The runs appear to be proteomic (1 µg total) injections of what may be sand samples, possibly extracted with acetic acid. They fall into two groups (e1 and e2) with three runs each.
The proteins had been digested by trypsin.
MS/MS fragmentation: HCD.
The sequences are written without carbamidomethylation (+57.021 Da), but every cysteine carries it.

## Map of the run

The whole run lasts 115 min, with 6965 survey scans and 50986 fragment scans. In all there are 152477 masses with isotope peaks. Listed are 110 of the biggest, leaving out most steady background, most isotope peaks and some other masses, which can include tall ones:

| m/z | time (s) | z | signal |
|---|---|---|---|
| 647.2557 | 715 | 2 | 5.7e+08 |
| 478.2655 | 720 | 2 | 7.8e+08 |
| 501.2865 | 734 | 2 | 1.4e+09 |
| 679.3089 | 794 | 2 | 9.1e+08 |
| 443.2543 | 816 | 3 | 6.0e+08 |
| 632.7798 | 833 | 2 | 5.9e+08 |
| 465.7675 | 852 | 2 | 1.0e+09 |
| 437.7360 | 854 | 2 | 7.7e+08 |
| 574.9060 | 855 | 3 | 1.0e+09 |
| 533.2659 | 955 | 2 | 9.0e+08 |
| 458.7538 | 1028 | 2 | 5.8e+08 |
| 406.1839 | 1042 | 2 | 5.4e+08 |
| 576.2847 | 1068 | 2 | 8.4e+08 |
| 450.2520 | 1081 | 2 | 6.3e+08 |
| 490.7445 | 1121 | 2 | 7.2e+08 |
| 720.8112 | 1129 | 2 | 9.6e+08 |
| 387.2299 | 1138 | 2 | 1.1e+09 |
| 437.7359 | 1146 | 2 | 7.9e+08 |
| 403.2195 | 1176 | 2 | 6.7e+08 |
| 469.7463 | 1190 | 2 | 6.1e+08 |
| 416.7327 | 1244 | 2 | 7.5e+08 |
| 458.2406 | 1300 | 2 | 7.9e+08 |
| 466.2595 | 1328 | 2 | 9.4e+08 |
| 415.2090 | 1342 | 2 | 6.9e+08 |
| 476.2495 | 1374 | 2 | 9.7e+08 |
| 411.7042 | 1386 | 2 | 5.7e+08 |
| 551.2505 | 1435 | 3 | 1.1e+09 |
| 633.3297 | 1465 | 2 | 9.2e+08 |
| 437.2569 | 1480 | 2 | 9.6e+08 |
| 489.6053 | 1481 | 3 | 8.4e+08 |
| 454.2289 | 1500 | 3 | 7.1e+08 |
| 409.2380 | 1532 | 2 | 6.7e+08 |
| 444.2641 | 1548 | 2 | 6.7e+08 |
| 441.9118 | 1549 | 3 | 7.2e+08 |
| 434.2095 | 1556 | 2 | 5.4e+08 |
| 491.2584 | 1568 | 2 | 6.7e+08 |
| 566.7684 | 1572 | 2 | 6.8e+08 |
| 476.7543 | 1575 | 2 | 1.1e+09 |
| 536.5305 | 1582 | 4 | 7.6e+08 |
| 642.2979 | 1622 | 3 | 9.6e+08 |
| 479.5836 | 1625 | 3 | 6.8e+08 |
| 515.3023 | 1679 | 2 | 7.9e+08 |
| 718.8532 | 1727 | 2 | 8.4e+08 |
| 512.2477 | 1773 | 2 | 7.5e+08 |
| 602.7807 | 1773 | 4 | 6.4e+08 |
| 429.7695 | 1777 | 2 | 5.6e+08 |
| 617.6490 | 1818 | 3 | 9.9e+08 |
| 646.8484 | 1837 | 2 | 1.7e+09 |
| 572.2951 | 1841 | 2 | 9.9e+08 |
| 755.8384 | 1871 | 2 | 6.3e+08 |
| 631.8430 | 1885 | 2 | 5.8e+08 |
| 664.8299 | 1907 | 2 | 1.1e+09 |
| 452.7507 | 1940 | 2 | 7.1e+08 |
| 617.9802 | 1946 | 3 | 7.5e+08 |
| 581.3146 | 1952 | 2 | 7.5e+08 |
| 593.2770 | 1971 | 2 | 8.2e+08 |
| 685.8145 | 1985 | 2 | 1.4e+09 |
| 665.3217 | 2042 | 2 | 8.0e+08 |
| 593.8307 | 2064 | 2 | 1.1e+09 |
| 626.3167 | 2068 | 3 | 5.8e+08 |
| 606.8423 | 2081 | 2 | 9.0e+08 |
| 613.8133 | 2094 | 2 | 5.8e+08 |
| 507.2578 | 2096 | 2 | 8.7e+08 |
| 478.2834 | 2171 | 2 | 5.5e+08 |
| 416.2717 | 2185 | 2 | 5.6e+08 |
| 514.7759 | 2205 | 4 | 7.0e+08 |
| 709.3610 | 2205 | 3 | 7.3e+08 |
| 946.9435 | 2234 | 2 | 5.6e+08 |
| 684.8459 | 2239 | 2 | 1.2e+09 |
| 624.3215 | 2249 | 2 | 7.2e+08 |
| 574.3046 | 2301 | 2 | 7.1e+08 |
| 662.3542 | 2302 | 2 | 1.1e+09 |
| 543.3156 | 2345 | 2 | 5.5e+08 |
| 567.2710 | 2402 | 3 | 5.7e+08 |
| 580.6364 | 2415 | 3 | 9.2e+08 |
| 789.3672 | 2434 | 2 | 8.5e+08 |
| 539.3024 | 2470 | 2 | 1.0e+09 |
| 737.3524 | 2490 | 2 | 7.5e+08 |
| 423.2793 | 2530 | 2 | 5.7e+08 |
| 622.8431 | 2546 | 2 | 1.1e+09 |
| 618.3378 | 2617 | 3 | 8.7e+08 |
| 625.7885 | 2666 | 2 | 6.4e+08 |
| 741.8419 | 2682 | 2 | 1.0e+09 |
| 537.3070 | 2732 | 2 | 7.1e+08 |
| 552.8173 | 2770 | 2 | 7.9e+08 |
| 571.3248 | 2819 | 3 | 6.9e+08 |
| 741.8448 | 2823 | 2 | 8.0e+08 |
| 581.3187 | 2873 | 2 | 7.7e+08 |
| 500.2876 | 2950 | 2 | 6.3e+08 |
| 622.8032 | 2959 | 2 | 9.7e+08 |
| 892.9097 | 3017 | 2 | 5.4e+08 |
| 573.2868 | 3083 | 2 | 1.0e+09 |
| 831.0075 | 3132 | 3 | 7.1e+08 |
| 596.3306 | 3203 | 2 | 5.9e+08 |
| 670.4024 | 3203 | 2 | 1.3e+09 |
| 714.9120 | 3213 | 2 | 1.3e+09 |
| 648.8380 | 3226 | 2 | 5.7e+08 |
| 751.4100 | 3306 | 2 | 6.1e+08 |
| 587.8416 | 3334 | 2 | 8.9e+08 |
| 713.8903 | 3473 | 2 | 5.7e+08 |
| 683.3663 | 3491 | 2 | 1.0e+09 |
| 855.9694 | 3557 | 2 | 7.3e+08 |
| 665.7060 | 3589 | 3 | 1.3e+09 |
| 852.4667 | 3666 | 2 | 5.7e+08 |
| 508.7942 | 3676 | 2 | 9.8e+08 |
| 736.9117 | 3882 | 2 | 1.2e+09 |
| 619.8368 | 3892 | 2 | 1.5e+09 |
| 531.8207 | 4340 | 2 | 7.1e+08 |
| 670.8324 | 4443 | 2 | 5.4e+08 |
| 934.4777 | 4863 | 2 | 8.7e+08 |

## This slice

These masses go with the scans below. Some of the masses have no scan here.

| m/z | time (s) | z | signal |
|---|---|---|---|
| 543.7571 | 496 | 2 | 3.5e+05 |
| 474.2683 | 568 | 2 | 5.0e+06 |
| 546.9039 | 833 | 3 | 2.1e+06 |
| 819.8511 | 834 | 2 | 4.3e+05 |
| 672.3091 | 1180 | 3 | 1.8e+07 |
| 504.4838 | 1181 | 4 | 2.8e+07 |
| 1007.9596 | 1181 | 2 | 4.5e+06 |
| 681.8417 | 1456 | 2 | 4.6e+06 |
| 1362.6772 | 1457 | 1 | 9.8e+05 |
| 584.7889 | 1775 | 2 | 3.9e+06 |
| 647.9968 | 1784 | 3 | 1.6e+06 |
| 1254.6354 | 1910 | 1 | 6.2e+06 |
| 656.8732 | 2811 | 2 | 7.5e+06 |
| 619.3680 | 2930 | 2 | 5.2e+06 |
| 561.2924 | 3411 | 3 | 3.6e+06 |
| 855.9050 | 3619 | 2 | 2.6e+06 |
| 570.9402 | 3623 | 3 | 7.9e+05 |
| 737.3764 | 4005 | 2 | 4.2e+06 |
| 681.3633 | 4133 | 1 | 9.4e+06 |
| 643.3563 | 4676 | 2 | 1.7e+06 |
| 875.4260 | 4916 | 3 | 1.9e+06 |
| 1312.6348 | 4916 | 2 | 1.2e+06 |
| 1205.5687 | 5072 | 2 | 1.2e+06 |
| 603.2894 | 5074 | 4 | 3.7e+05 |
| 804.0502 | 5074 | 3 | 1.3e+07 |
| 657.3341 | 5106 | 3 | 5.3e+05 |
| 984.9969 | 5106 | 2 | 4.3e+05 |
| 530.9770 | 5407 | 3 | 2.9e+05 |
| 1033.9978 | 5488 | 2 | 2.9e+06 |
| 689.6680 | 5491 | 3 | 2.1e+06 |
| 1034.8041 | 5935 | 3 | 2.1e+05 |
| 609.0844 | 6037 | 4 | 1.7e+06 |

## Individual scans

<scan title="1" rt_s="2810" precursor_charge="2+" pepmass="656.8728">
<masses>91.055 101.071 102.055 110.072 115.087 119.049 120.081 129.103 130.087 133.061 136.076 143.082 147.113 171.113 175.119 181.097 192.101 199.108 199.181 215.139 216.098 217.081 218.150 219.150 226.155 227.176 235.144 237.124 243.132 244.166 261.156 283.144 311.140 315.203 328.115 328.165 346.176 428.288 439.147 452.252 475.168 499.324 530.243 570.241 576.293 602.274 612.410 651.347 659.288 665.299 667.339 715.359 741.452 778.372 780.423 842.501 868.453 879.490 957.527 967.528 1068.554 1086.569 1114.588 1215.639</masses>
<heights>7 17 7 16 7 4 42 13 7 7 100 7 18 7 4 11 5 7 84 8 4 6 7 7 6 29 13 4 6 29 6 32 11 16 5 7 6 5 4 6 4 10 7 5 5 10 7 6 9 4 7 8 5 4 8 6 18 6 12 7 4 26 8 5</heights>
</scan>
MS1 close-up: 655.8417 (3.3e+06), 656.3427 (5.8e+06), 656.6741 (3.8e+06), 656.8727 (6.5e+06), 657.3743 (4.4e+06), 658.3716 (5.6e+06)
Possible sequences:
1. LLEDTEIALAPK (prob. 99%)
What each peak is: 199.181 a(2), 227.176 b(2), 244.166 y(2), 1086.569 y(10), 147.113 y(1), 315.203 y(3), 129.103 y(1)-H2O, 957.527 y(9), 499.324 y(5), 130.087 y(1)-NH3, 102.055 imm(E), 612.410 y(6), 842.501 y(8), 226.155 y(2)-H2O, 741.452 y(7), 428.288 y(4), 1068.554 y(10)-H2O, 475.168 internal EDTE
Apparently also in the isolation window: YFVEQGHNIVLSQSFAK, charge 3, m/z 656.34; its peaks: 218.150 y(2), 311.140 b(2), 452.252 y(4), 667.339 y(6), 780.423 y(7), 879.490 y(8)

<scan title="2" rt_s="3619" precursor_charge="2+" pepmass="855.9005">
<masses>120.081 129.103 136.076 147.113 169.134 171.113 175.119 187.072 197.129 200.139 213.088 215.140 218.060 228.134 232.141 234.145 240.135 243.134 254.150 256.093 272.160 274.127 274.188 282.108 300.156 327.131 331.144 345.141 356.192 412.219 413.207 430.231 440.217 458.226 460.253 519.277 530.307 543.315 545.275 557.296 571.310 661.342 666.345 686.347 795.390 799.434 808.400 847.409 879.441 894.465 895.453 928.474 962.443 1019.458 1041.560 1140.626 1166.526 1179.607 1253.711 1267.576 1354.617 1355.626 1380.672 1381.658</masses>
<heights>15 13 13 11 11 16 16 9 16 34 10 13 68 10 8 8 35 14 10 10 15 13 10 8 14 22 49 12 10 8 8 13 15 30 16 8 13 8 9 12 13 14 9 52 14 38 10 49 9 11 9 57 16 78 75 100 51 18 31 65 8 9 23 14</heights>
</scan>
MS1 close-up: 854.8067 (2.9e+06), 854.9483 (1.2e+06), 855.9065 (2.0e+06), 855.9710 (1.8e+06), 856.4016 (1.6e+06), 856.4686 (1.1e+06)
Possible sequences:
1. GCLLTFGDGEMGQLGR (prob. 99%)
What each peak is: 1019.458 y(10), 218.060 b(2), 1267.576 y(12), 1166.526 y(11), 847.409 y(8), 331.144 b(3), 1380.672 y(13), 962.443 y(9), 175.119 y(1), 120.081 imm(F), 661.342 y(6), 530.307 y(5), 356.192 internal GQLG, 545.275 b(5), 232.141 y(2)
Apparently also in the isolation window: LGESAIVIELPEGEVR, charge 2, m/z 855.97; its peaks: 171.113 b(2), 274.188 y(2), 300.156 b(3), 458.226 b(5), 460.253 y(4), 571.310 b(6), 686.347 y(6), 799.434 y(7), 928.474 y(8), 1041.560 y(9), 1140.626 y(10), 1253.711 y(11)

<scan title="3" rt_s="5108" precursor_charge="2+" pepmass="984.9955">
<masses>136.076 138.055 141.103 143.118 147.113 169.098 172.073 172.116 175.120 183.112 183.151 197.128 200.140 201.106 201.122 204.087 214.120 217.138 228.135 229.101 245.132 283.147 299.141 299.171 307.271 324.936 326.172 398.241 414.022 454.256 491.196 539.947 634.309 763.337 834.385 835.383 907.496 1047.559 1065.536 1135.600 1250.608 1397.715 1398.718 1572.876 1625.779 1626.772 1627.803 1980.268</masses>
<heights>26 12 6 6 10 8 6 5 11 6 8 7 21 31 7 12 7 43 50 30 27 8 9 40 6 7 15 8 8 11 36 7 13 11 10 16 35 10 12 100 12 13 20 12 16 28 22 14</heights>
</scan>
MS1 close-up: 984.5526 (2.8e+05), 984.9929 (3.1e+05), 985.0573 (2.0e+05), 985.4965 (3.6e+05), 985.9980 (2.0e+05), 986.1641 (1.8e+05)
Possible sequences:
1. MIVPMFDPMPPLYYVR (prob. 90%)
What each peak is: 1135.600 y(9), 217.138 a(2), 491.196 internal PMFD, 907.496 y(7), 1626.772 y(13) isotope, 245.132 b(2), 136.076 imm(Y), 1398.718 y(11) isotope, 1625.779 y(13), 1397.715 y(11), 1250.608 y(10), 175.120 y(1), 834.385 b(7)

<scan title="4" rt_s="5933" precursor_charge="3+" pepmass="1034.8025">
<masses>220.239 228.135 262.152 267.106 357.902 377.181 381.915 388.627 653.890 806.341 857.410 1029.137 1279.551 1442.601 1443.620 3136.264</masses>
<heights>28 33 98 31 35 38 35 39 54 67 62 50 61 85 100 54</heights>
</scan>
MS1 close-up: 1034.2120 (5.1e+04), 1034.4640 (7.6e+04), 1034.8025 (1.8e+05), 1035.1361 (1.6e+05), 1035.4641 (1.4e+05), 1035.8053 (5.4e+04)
Possible sequences:
1. TADNIENVSELCSLIYNEMVQWDDSR isolated at M+1 (prob. 60%)
What each peak is: 262.152 y(2), 1442.601 y(11), 806.341 y(6), 857.410 b(8), 1279.551 y(10), 377.181 y(3), 228.135 internal NI

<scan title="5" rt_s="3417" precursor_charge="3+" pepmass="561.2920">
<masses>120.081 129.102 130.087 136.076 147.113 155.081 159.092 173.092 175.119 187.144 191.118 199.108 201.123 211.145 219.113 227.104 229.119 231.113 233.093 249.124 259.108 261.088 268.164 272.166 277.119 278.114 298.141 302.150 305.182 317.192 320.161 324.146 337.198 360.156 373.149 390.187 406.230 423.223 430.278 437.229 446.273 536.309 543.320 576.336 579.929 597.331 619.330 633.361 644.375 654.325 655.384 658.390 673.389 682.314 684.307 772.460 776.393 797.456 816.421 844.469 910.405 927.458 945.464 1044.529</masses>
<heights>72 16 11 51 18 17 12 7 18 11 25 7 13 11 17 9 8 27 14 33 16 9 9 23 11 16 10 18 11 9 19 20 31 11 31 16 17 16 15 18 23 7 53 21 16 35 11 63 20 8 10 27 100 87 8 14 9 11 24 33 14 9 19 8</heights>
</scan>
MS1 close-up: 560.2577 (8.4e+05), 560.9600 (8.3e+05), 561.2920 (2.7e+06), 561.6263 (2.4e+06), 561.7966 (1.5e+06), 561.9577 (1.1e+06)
Possible sequences:
1. WHLMNPMVPGLTGTK (prob. 99%)
What each peak is: 673.389 y(7), 682.314 b(5), 337.198 y(7)^2, 576.336 y(6), 324.146 b(2), 147.113 y(1), 437.229 b(3), 406.230 y(4), 129.102 y(1)-H2O, 390.187 b(6)^2, 910.405 b(7), 772.460 y(8), 159.092 imm(W), 130.087 y(1)-NH3, 305.182 y(3), 655.384 y(7)-H2O, 268.164 internal PGL

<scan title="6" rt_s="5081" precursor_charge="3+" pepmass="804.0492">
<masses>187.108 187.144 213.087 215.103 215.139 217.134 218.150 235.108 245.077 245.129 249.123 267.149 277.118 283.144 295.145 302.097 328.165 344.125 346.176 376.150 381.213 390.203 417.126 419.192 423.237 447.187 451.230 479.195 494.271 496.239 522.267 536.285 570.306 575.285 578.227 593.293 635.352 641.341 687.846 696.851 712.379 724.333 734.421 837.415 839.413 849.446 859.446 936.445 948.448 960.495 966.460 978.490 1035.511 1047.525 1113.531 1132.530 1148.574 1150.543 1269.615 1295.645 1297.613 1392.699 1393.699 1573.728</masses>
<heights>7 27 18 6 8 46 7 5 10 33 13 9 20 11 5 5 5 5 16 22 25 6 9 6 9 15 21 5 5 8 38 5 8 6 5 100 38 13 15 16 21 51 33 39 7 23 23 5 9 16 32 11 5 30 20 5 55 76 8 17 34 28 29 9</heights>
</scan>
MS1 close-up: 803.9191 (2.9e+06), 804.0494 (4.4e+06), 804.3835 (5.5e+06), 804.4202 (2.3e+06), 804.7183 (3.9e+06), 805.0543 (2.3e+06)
Possible sequences:
1. DVVHALVDEGDFFEIMPDYAK (prob. 99%)
What each peak is: 593.293 y(5), 1150.543 b(11), 724.333 y(6), 837.415 y(7), 635.352 b(6), 522.267 b(5), 1297.613 b(12), 734.421 b(7), 966.460 y(8), 381.213 y(3), 849.446 b(8), 376.150 internal PDY, 451.230 b(4), 277.118 internal FE, 1113.531 y(9), 213.087 internal PD, 447.187 internal PDYA, 249.123 internal FE-CO, 978.490 b(9), 245.077 internal DE, 1573.728 b(14), 417.126 internal DEGD, 267.149 internal FF-CO, 948.448 y(8)-H2O, 496.239 y(4), 1269.615 a(12), 218.150 y(2), 187.108 a(2), 390.203 internal FEI, 215.103 b(2), 575.285 y(5)-H2O, 302.097 internal DEG, 1035.511 b(10), 494.271 a(5), 344.125 internal MPD, 235.108 internal YA, 295.145 internal FF
Apparently also in the isolation window: TIPFTSTFAAFFTR, charge 2, m/z 803.92; its peaks: 215.139 b(2), 423.237 y(3), 570.306 y(4), 641.341 y(5), 712.379 y(6), 859.446 y(7), 960.495 y(8), 1047.525 y(9), 1148.574 y(10), 1295.645 y(11), 1392.699 y(12)

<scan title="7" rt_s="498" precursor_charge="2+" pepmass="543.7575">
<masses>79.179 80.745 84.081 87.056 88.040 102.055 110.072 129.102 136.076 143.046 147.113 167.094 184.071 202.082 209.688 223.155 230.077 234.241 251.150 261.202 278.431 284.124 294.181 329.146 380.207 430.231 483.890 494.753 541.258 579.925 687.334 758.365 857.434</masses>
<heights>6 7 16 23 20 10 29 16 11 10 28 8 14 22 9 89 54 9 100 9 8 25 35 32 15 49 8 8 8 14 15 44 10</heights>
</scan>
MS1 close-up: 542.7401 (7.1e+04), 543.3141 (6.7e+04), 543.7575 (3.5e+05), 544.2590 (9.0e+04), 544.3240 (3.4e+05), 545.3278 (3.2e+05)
Possible sequences:
1. NDVAEQPADK (prob. 99%)
What each peak is: 230.077 b(2), 430.231 y(4), 758.365 y(7), 329.146 b(3), 147.113 y(1), 284.124 internal PAD, 87.056 a(1), 202.082 a(2), 88.040 imm(D), 84.081 imm(K-NH3), 129.102 y(1)-H2O, 687.334 y(6), 857.434 y(8), 102.055 imm(E), 541.258 y(5)-NH3

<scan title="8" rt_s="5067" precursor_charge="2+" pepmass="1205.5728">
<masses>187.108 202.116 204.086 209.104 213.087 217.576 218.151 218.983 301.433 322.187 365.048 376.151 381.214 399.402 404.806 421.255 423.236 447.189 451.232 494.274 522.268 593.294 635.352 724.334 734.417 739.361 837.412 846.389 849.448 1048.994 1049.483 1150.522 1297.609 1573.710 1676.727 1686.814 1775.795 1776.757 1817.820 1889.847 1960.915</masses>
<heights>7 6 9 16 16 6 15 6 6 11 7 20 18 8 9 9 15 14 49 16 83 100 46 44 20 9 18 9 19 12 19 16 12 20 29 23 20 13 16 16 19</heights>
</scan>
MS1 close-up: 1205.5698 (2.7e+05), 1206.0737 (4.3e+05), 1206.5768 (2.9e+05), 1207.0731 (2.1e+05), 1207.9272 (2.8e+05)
Same neutral mass as scan 6, in a different charge state and at about the same time. The peaks in common include that scan's b(11), b(12), b(14), y(2), y(3), y(5), y(6) and y(7).
Possible sequences:
1. DVVHALVDEGDFFEIMPDYAK (prob. 99%)
What each peak is: 593.294 y(5), 522.268 b(5), 451.232 b(4), 635.352 b(6), 724.334 y(6), 1676.727 y(14), 1686.814 b(15), 1775.795 y(15), 376.151 internal PDY, 1573.710 b(14), 734.417 b(7), 849.448 b(8), 381.214 y(3), 837.412 y(7), 1817.820 b(16), 1150.522 b(11), 209.104 internal HA, 213.087 internal PD, 494.274 a(5), 423.236 a(4), 218.151 y(2), 447.189 internal PDYA, 1297.609 b(12), 1048.994 y(18)^2, 322.187 internal HAL, 421.255 internal VHAL, 187.108 a(2)

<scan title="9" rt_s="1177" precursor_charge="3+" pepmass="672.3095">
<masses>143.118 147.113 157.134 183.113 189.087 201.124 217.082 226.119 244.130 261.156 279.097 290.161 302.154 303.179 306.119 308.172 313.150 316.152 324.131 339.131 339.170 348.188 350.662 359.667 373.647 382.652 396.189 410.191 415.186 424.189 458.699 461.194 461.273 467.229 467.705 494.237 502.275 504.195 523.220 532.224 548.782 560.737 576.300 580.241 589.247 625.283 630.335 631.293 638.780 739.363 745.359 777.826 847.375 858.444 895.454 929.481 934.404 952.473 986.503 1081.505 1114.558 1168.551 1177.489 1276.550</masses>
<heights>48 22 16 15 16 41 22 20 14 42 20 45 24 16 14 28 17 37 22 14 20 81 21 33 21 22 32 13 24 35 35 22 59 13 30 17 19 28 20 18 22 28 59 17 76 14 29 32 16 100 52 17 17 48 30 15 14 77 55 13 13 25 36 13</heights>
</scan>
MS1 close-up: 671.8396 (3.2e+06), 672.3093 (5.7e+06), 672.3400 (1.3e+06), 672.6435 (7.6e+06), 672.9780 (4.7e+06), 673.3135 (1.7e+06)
Possible sequences:
1. GIHGEHSESEGGVYDISNK (prob. 99%)
What each peak is: 739.363 y(6), 348.188 y(3), 952.473 y(9), 589.247 b(12)^2, 461.273 y(4), 576.300 y(5), 143.118 a(2), 290.161 b(3)-H2O, 261.156 y(2), 201.124 internal IS, 316.152 b(6)^2, 1177.489 b(12), 424.189 b(8)^2, 458.699 b(9)-H2O^2, 359.667 b(7)^2, 631.293 b(6), 467.705 b(9)^2, 895.454 y(8), 308.172 b(3), 560.737 b(11)^2, 1168.551 y(11), 415.186 b(8)-H2O^2, 324.131 internal HGE, 147.113 y(1), 217.082 internal SE, 350.662 b(7)-H2O^2, 523.220 b(10)-H2O^2, 279.097 internal YD, 532.224 b(10)^2, 777.826 b(15)^2, 494.237 b(5), 580.241 b(12)-H2O^2, 847.375 b(8), 189.087 internal SE-CO, 638.780 b(13)^2, 183.113 internal IS-H2O, 244.130 y(2)-NH3, 934.404 b(9), 306.119 internal HGE-H2O, 1276.550 b(13)

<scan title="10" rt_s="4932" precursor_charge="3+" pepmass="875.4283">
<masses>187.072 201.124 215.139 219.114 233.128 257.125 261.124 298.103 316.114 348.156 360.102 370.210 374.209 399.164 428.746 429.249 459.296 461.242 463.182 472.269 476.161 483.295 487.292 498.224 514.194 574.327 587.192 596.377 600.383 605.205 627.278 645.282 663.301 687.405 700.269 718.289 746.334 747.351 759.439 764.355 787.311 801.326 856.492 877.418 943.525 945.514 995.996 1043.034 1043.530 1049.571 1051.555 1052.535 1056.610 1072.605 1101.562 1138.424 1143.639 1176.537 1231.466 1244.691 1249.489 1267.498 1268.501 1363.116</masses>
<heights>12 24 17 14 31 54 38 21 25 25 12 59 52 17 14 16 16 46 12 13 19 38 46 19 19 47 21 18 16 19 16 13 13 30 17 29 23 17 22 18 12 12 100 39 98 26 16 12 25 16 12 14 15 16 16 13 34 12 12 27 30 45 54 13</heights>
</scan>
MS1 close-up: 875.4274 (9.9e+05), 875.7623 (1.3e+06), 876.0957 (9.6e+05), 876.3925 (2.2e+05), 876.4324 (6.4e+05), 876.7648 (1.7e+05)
Possible sequences:
1. EGEFSLTGSDDEITSISPYLIITH (prob. 99%)
What each peak is: 856.492 y(7), 943.525 y(8), 370.210 y(3), 1268.501 b(12) isotope, 257.125 y(2), 374.209 internal PYL, 487.292 internal PYLI, 461.242 internal ISPY, 1267.498 b(12), 483.295 y(4), 261.124 internal PY, 1143.639 y(10), 233.128 internal PY-CO, 1249.489 b(12)-H2O, 1244.691 y(11), 316.114 b(3), 348.156 internal SPY, 201.124 internal SL, 746.334 b(7)-H2O, 759.439 y(6), 298.103 b(3)-H2O, 764.355 b(7), 596.377 y(5), 215.139 internal LT, 1056.610 y(9), 428.746 y(7)^2, 645.282 b(6)-H2O, 663.301 b(6), 472.269 y(8)^2, 463.182 b(4), 360.102 internal DDE, 187.072 b(2)

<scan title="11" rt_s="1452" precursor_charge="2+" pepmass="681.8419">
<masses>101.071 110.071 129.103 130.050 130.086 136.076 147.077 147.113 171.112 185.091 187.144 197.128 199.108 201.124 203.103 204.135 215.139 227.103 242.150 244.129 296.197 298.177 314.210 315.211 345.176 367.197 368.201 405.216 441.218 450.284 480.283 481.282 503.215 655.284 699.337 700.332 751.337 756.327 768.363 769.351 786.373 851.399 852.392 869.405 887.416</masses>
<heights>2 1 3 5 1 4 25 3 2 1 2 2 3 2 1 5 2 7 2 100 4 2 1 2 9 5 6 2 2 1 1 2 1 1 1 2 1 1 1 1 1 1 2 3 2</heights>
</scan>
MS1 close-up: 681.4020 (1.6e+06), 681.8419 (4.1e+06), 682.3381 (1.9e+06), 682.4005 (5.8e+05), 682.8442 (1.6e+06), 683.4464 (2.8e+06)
Possible sequences:
1. ITTENGTSTITPQ (prob. 90%)
What each peak is: 244.129 y(2), 147.077 y(1), 345.176 y(3), 227.103 y(2)-NH3, 130.050 y(1)-NH3, 199.108 internal TP, 298.177 b(3)-H2O, 187.144 a(2), 171.112 internal TP-CO, 215.139 b(2), 887.416 b(9)-H2O, 101.071 imm(Q), 197.128 b(2)-H2O, 699.337 b(7)-H2O, 786.373 b(8)-H2O, 185.091 internal TT-H2O, 203.103 internal TT

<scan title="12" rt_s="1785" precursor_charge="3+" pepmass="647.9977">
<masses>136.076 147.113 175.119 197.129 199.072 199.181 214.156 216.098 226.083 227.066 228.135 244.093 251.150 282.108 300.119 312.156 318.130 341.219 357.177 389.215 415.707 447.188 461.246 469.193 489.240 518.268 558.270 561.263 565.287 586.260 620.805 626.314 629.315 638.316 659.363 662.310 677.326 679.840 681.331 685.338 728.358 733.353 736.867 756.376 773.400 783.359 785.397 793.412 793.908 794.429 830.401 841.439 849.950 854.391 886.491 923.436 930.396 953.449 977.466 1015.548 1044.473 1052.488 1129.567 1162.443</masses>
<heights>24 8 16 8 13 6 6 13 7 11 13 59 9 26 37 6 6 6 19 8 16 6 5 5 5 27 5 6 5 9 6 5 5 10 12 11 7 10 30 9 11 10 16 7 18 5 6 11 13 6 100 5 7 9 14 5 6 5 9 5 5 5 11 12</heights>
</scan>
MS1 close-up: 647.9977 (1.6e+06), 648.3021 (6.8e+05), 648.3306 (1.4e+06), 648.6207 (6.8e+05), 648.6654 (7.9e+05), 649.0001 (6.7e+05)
Possible sequences:
1. DQLLNTQNELNGANNRK (prob. 99%)
What each peak is: 244.093 b(2), 357.177 b(3), 773.400 y(7), 736.867 y(13)^2, 886.491 y(8), 793.908 y(14)^2 isotope, 216.098 a(2), 659.363 y(6), 227.066 b(2)-NH3, 1129.567 y(10), 793.412 y(14)^2, 728.358 y(13)-NH3^2, 679.840 y(12)^2, 147.113 y(1), 226.083 b(2)-H2O, 756.376 y(7)-NH3, 849.950 y(15)^2, 341.219 internal LLN, 620.805 y(11)-NH3^2, 629.315 y(11)^2, 1015.548 y(9), 565.287 y(10)^2, 841.439 y(15)-NH3^2
Apparently also in the isolation window: YGDHIVCSDDVYGGTQR, charge 3, m/z 647.95; its peaks: 175.119 y(1), 461.246 y(4), 518.268 y(5), 586.260 b(5), 681.331 y(6), 1162.443 b(10)

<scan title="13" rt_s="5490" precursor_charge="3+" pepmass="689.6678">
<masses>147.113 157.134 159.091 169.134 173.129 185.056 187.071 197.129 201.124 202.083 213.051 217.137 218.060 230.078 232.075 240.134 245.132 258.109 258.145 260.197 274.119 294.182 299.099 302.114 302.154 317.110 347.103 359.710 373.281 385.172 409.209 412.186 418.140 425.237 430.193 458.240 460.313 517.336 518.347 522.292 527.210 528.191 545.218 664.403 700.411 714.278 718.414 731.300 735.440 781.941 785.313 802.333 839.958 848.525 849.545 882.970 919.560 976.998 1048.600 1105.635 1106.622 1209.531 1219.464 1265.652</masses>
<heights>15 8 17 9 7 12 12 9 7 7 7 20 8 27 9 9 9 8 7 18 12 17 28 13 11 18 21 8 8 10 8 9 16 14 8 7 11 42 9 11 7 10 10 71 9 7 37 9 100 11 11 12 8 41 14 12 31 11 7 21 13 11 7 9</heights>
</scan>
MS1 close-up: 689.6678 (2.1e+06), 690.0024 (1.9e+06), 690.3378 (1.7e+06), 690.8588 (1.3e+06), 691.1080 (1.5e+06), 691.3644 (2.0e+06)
Possible sequences:
1. DNSLDWACGEALAFGSLLK (prob. 99%)
What each peak is: 735.440 y(7), 664.403 y(6), 517.336 y(5), 848.525 y(8), 718.414 y(7)-NH3, 919.560 y(9), 299.099 b(3)-H2O, 230.078 b(2), 347.103 internal CGE, 1105.635 y(11), 317.110 b(3), 260.197 y(2), 159.091 imm(W), 418.140 internal ACGE, 147.113 y(1), 302.114 internal DW, 802.333 b(7), 274.119 internal DW-CO, 187.071 internal GE, 460.313 y(4), 785.313 b(7)-NH3, 545.218 b(5), 528.191 b(5)-NH3, 1265.652 y(12), 412.186 b(4)-H2O, 240.134 internal GSL-H2O, 232.075 internal AC, 731.300 b(6), 359.710 y(7)-NH3^2, 430.193 b(4), 218.060 internal CG, 258.109 internal GEA, 373.281 y(3), 714.278 b(6)-NH3, 173.129 internal SL-CO, 1219.464 b(11), 202.083 a(2), 201.124 internal SL, 1048.600 y(10), 258.145 internal GSL, 527.210 b(5)-H2O, 213.051 b(2)-NH3

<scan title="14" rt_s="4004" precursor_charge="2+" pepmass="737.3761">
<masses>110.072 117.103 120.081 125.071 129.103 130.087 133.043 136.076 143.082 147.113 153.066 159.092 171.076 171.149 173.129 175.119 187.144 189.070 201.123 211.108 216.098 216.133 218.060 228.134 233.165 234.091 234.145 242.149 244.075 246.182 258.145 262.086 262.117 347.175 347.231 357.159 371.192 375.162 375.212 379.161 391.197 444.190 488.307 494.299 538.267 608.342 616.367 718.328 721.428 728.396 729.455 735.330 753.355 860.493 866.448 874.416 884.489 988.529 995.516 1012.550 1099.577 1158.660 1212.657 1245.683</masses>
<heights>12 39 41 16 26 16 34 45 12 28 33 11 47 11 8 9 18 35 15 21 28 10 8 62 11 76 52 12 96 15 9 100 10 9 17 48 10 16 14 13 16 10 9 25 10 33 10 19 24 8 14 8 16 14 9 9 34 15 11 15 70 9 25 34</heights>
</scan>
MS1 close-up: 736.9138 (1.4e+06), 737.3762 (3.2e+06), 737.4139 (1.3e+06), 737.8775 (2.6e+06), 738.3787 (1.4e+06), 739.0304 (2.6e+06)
Possible sequences:
1. CTISQYLNFISK (prob. 99%)
What each peak is: 262.086 b(2), 244.075 b(2)-H2O, 234.091 a(2), 1099.577 y(9), 228.134 internal LN, 234.145 y(2), 357.159 b(3)-H2O, 136.076 imm(Y), 120.081 imm(F), 884.489 y(7), 133.043 a(1), 608.342 y(5), 147.113 y(1), 216.098 internal SQ, 129.103 y(1)-H2O, 1212.657 y(10), 494.299 y(4), 721.428 y(6), 347.231 y(3), 130.087 y(1)-NH3, 391.197 internal YLN, 201.123 internal IS, 1012.550 y(8), 379.161 internal SQY, 995.516 y(8)-NH3, 444.190 b(4)-H2O, 538.267 internal YLNF, 216.133 y(2)-H2O, 262.117 internal NF, 347.175 a(3), 173.129 internal IS-CO

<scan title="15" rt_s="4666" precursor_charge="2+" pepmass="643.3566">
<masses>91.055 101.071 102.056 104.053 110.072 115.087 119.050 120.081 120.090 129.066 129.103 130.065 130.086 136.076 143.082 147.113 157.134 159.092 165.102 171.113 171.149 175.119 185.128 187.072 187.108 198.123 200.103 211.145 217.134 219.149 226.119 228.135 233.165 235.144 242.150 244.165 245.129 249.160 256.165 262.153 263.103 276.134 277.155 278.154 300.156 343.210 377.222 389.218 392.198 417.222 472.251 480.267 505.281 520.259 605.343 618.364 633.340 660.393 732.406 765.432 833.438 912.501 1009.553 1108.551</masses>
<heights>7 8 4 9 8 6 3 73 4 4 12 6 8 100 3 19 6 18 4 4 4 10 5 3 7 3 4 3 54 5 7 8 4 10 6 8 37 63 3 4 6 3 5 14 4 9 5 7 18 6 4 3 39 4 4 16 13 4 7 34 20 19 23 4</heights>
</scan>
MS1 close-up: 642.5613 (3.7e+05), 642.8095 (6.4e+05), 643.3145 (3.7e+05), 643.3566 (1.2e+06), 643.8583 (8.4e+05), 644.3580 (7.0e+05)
Possible sequences:
1. YIPFFLGAVMK (prob. 99%)
What each peak is: 136.076 imm(Y), 120.081 imm(F), 249.160 a(2), 217.134 internal PF-CO, 505.281 y(5), 245.129 internal PF, 765.432 y(7), 1009.553 y(9), 912.501 y(8), 147.113 y(1), 392.198 internal PFF, 618.364 y(6), 278.154 y(2), 633.340 internal PFFLGA, 129.103 y(1)-H2O, 104.053 imm(M), 130.086 y(1)-NH3, 228.135 internal GAV, 101.071 internal GA-CO, 389.218 internal FLGA, 242.150 internal LGA, 377.222 y(3), 277.155 b(2), 129.066 internal GA, 171.113 internal LG, 211.145 internal IP

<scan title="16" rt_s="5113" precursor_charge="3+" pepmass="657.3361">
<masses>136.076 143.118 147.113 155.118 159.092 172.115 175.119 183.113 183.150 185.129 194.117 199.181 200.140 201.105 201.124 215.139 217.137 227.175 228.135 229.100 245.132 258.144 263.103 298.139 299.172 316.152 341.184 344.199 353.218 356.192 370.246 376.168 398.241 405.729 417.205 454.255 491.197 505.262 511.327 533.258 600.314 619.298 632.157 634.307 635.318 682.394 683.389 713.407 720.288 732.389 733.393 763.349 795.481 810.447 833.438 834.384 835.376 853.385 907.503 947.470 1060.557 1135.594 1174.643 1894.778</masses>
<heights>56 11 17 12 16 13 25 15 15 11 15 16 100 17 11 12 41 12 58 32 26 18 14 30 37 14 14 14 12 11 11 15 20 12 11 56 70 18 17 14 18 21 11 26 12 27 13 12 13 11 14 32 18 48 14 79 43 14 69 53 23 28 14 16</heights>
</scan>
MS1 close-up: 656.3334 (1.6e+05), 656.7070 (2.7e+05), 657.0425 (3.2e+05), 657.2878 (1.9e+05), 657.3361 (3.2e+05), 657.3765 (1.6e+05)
Possible sequences:
1. MIVPMFDPMPPLYYVR isolated at M+1 (prob. 99%)
What each peak is: 834.384 b(7), 491.197 internal PMFD, 907.503 y(7), 454.255 y(7)^2, 136.076 imm(Y), 810.447 y(6), 217.137 a(2), 1135.594 y(9), 245.132 b(2), 175.119 y(1), 600.314 y(4), 376.168 internal PMF, 344.199 b(3), 733.393 internal PPLYYV, 405.729 y(6)^2

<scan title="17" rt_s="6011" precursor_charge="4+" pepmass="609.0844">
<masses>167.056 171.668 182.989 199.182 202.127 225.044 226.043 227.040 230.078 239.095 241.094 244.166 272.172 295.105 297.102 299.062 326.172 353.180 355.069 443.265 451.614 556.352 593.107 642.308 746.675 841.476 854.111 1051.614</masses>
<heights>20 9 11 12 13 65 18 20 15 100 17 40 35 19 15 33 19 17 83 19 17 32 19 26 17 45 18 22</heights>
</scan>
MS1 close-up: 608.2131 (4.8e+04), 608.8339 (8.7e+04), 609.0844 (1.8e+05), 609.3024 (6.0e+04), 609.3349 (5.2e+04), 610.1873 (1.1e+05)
Possible sequences: no confident match

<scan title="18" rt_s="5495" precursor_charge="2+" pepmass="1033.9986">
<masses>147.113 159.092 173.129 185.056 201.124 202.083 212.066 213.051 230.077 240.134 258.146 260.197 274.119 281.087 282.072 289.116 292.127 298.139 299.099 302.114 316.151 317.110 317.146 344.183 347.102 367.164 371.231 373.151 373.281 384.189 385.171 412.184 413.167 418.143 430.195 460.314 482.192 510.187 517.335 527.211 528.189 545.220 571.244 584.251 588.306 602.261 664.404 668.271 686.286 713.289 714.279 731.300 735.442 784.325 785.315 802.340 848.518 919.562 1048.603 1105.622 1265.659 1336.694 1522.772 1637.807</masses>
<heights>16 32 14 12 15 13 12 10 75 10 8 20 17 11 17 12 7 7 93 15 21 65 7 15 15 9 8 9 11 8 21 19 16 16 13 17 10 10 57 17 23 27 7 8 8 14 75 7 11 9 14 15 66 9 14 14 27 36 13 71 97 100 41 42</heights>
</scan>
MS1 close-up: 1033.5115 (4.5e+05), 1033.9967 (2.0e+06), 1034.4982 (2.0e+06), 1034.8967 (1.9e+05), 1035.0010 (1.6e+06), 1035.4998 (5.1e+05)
Same neutral mass as scan 13, at another charge and at about the same time. Recurring here: scan 13's y(5), y(6), y(7), y(8), y(9), y(10), y(11) and y(12).
Possible sequences:
1. DNSLDWACGEALAFGSLLK (prob. 99%)
What each peak is: 1336.694 y(13), 1265.659 y(12), 299.099 b(3)-H2O, 230.077 b(2), 664.404 y(6), 1105.622 y(11), 735.442 y(7), 317.110 b(3), 517.335 y(5), 1637.807 y(15), 1522.772 y(14), 919.562 y(9), 159.092 imm(W), 848.518 y(8), 545.220 b(5), 528.189 b(5)-NH3, 316.151 internal SLD, 260.197 y(2), 412.184 b(4)-H2O, 527.211 b(5)-H2O, 460.314 y(4), 274.119 internal DW-CO, 147.113 y(1), 413.167 b(4)-NH3, 201.124 internal SL, 302.114 internal DW, 347.102 internal CGE, 731.300 b(6), 714.279 b(6)-NH3, 785.315 b(7)-NH3, 173.129 internal SL-CO, 802.340 b(7), 1048.603 y(10), 430.195 b(4), 202.083 a(2), 289.116 a(3), 212.066 b(2)-H2O, 373.281 y(3), 240.134 internal GSL-H2O, 213.051 b(2)-NH3, 784.325 b(7)-H2O, 373.151 internal DWA, 713.289 b(6)-H2O, 371.231 internal GSLL, 258.146 internal GSL, 298.139 internal SLD-H2O, 292.127 internal FGS

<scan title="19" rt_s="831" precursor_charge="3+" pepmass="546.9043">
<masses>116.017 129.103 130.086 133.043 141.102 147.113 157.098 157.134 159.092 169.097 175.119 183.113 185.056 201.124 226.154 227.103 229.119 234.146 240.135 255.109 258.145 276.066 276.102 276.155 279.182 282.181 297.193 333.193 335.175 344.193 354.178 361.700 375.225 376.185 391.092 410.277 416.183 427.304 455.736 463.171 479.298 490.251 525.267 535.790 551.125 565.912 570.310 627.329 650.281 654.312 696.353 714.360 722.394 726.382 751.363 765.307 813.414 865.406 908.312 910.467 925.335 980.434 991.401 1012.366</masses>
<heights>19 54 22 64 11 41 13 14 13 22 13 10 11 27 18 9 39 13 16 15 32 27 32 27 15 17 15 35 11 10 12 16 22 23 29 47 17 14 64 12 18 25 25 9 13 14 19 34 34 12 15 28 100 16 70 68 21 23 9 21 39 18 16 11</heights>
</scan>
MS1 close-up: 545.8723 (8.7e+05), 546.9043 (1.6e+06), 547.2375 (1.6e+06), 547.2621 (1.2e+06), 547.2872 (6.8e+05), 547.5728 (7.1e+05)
Possible sequences:
1. KPALCGSCDCDVEK (prob. 99%)
What each peak is: 765.307 y(6), 133.043 imm(C(cam)), 129.103 y(1)-H2O, 410.277 b(4), 147.113 y(1), 925.335 y(7), 650.281 y(5), 627.329 b(6), 258.145 y(2)-H2O, 391.092 internal DCD, 714.360 b(7), 276.155 y(2), 490.251 y(4), 375.225 y(3), 130.086 y(1)-NH3, 570.310 b(5), 226.154 b(2), 282.181 internal PAL, 297.193 b(3), 696.353 b(7)-H2O, 279.182 b(3)-H2O, 551.125 internal CDCD, 463.171 y(7)^2, 1012.366 y(8), 908.312 y(7)-NH3

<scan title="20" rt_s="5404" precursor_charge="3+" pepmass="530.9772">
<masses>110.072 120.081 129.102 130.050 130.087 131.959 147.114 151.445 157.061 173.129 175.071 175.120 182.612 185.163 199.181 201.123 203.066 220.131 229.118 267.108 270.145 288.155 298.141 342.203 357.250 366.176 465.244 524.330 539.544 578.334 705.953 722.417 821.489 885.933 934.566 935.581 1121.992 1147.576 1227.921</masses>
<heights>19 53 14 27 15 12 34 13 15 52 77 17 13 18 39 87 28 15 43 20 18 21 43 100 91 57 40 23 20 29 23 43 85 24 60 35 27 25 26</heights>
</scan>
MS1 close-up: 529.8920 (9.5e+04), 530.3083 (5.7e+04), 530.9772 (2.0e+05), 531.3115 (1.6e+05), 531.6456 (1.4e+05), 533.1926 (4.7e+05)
Possible sequences:
1. DSILDIIVEHVPLK (prob. 99%)
What each peak is: 342.203 internal ILD, 357.250 y(3), 821.489 y(7), 175.071 a(2), 934.566 y(8), 366.176 internal VEH, 298.141 b(3)-H2O, 722.417 y(6), 465.244 internal VEHV, 147.114 y(1), 203.066 b(2), 524.330 y(9)^2, 288.155 a(3), 110.072 imm(H), 130.087 y(1)-NH3, 129.102 y(1)-H2O

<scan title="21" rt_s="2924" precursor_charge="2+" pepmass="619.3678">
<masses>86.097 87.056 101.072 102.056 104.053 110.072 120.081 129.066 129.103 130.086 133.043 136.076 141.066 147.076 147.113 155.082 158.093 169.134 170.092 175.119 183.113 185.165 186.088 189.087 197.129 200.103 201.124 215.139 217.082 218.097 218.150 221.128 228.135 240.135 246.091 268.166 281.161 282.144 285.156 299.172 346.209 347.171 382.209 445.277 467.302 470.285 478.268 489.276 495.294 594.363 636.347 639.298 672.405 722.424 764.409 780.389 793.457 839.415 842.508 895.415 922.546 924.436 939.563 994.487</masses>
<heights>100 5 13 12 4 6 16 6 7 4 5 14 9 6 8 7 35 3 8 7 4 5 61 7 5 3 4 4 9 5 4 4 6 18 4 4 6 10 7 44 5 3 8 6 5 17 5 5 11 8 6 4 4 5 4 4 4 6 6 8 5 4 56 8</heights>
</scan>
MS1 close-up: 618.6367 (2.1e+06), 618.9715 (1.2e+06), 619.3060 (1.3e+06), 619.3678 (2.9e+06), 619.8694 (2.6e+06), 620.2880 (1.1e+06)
Possible sequences:
1. NAIPGLNLVQAK (prob. 99%)
What each peak is: 86.097 imm(L/I), 186.088 b(2), 939.563 y(9), 299.172 b(3), 158.093 a(2), 470.285 y(9)^2, 101.072 imm(Q), 495.294 internal PGLNL, 282.144 b(3)-NH3, 147.113 y(1), 594.363 internal PGLNLV, 382.209 internal PGLN, 285.156 internal GLN, 155.082 internal PG, 129.103 y(1)-H2O, 228.135 internal LN, 445.277 y(4), 281.161 b(3)-H2O, 842.508 y(8), 346.209 y(3), 87.056 a(1), 672.405 y(6), 268.166 internal IPG, 793.457 b(8), 201.124 y(2)-NH3, 130.086 y(1)-NH3, 218.150 y(2), 200.103 internal QA

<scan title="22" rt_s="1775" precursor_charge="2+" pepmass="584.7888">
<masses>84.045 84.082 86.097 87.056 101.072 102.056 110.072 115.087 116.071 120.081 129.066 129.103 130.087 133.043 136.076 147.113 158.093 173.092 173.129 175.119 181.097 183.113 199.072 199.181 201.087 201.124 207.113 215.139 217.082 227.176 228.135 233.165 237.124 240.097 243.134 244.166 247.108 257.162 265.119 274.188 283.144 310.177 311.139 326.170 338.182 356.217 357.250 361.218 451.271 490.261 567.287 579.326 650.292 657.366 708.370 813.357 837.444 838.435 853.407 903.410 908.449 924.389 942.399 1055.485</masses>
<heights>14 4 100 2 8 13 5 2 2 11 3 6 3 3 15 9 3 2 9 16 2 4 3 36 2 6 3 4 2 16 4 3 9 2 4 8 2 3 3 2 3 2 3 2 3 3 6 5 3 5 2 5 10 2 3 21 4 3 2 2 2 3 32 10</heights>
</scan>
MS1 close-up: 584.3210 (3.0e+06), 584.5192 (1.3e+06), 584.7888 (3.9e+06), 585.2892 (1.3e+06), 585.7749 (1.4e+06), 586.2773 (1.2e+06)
Possible sequences:
1. ILEYCESVR (prob. 99%)
What each peak is: 86.097 imm(L/I), 199.181 a(2), 942.399 y(7), 813.357 y(6), 175.119 y(1), 227.176 b(2), 136.076 imm(Y), 84.045 imm(E-H2O), 102.056 imm(E), 650.292 y(5), 1055.485 y(8), 237.124 y(4)-NH3^2, 361.218 y(3), 490.261 y(4), 243.134 internal LE, 215.139 internal LE-CO, 257.162 y(2)-NH3, 924.389 y(7)-H2O, 133.043 imm(C(cam)), 199.072 internal ES-H2O, 158.093 y(1)-NH3, 356.217 b(3), 274.188 y(2), 217.082 internal ES

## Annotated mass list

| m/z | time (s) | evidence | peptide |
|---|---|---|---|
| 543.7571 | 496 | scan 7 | NDVAEQPADK |
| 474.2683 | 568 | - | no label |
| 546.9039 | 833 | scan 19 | KPALCGSCDCDVEK |
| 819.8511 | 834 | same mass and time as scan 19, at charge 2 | KPALCGSCDCDVEK |
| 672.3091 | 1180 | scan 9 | GIHGEHSESEGGVYDISNK |
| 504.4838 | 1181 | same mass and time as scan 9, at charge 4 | GIHGEHSESEGGVYDISNK |
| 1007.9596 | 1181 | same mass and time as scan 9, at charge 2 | GIHGEHSESEGGVYDISNK |
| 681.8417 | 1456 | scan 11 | ITTENGTSTITPQ |
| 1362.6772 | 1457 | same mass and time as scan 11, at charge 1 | ITTENGTSTITPQ |
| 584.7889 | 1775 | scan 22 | ILEYCESVR |
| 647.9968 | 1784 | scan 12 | DQLLNTQNELNGANNRK |
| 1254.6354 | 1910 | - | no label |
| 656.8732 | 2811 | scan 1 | LLEDTEIALAPK |
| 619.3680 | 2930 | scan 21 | NAIPGLNLVQAK |
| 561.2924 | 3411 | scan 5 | WHLMNPMVPGLTGTK |
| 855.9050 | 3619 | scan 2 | GCLLTFGDGEMGQLGR |
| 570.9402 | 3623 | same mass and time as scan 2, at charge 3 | GCLLTFGDGEMGQLGR |
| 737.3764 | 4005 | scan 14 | CTISQYLNFISK |
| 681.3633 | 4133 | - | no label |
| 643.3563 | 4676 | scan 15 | YIPFFLGAVMK |
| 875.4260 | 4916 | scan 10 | EGEFSLTGSDDEITSISPYLIITH |
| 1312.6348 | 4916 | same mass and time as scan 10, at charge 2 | EGEFSLTGSDDEITSISPYLIITH |
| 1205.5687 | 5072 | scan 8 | DVVHALVDEGDFFEIMPDYAK |
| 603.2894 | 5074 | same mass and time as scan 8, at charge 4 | DVVHALVDEGDFFEIMPDYAK |
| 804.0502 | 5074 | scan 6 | DVVHALVDEGDFFEIMPDYAK |
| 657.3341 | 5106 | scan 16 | MIVPMFDPMPPLYYVR isolated at M+1 |
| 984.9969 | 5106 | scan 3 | MIVPMFDPMPPLYYVR |
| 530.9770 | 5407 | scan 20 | DSILDIIVEHVPLK |
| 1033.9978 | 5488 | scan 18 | DNSLDWACGEALAFGSLLK |
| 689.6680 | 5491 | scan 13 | DNSLDWACGEALAFGSLLK |
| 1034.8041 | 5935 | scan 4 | TADNIENVSELCSLIYNEMVQWDDSR isolated at M+1 (uncertain) |
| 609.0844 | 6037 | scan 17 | no label |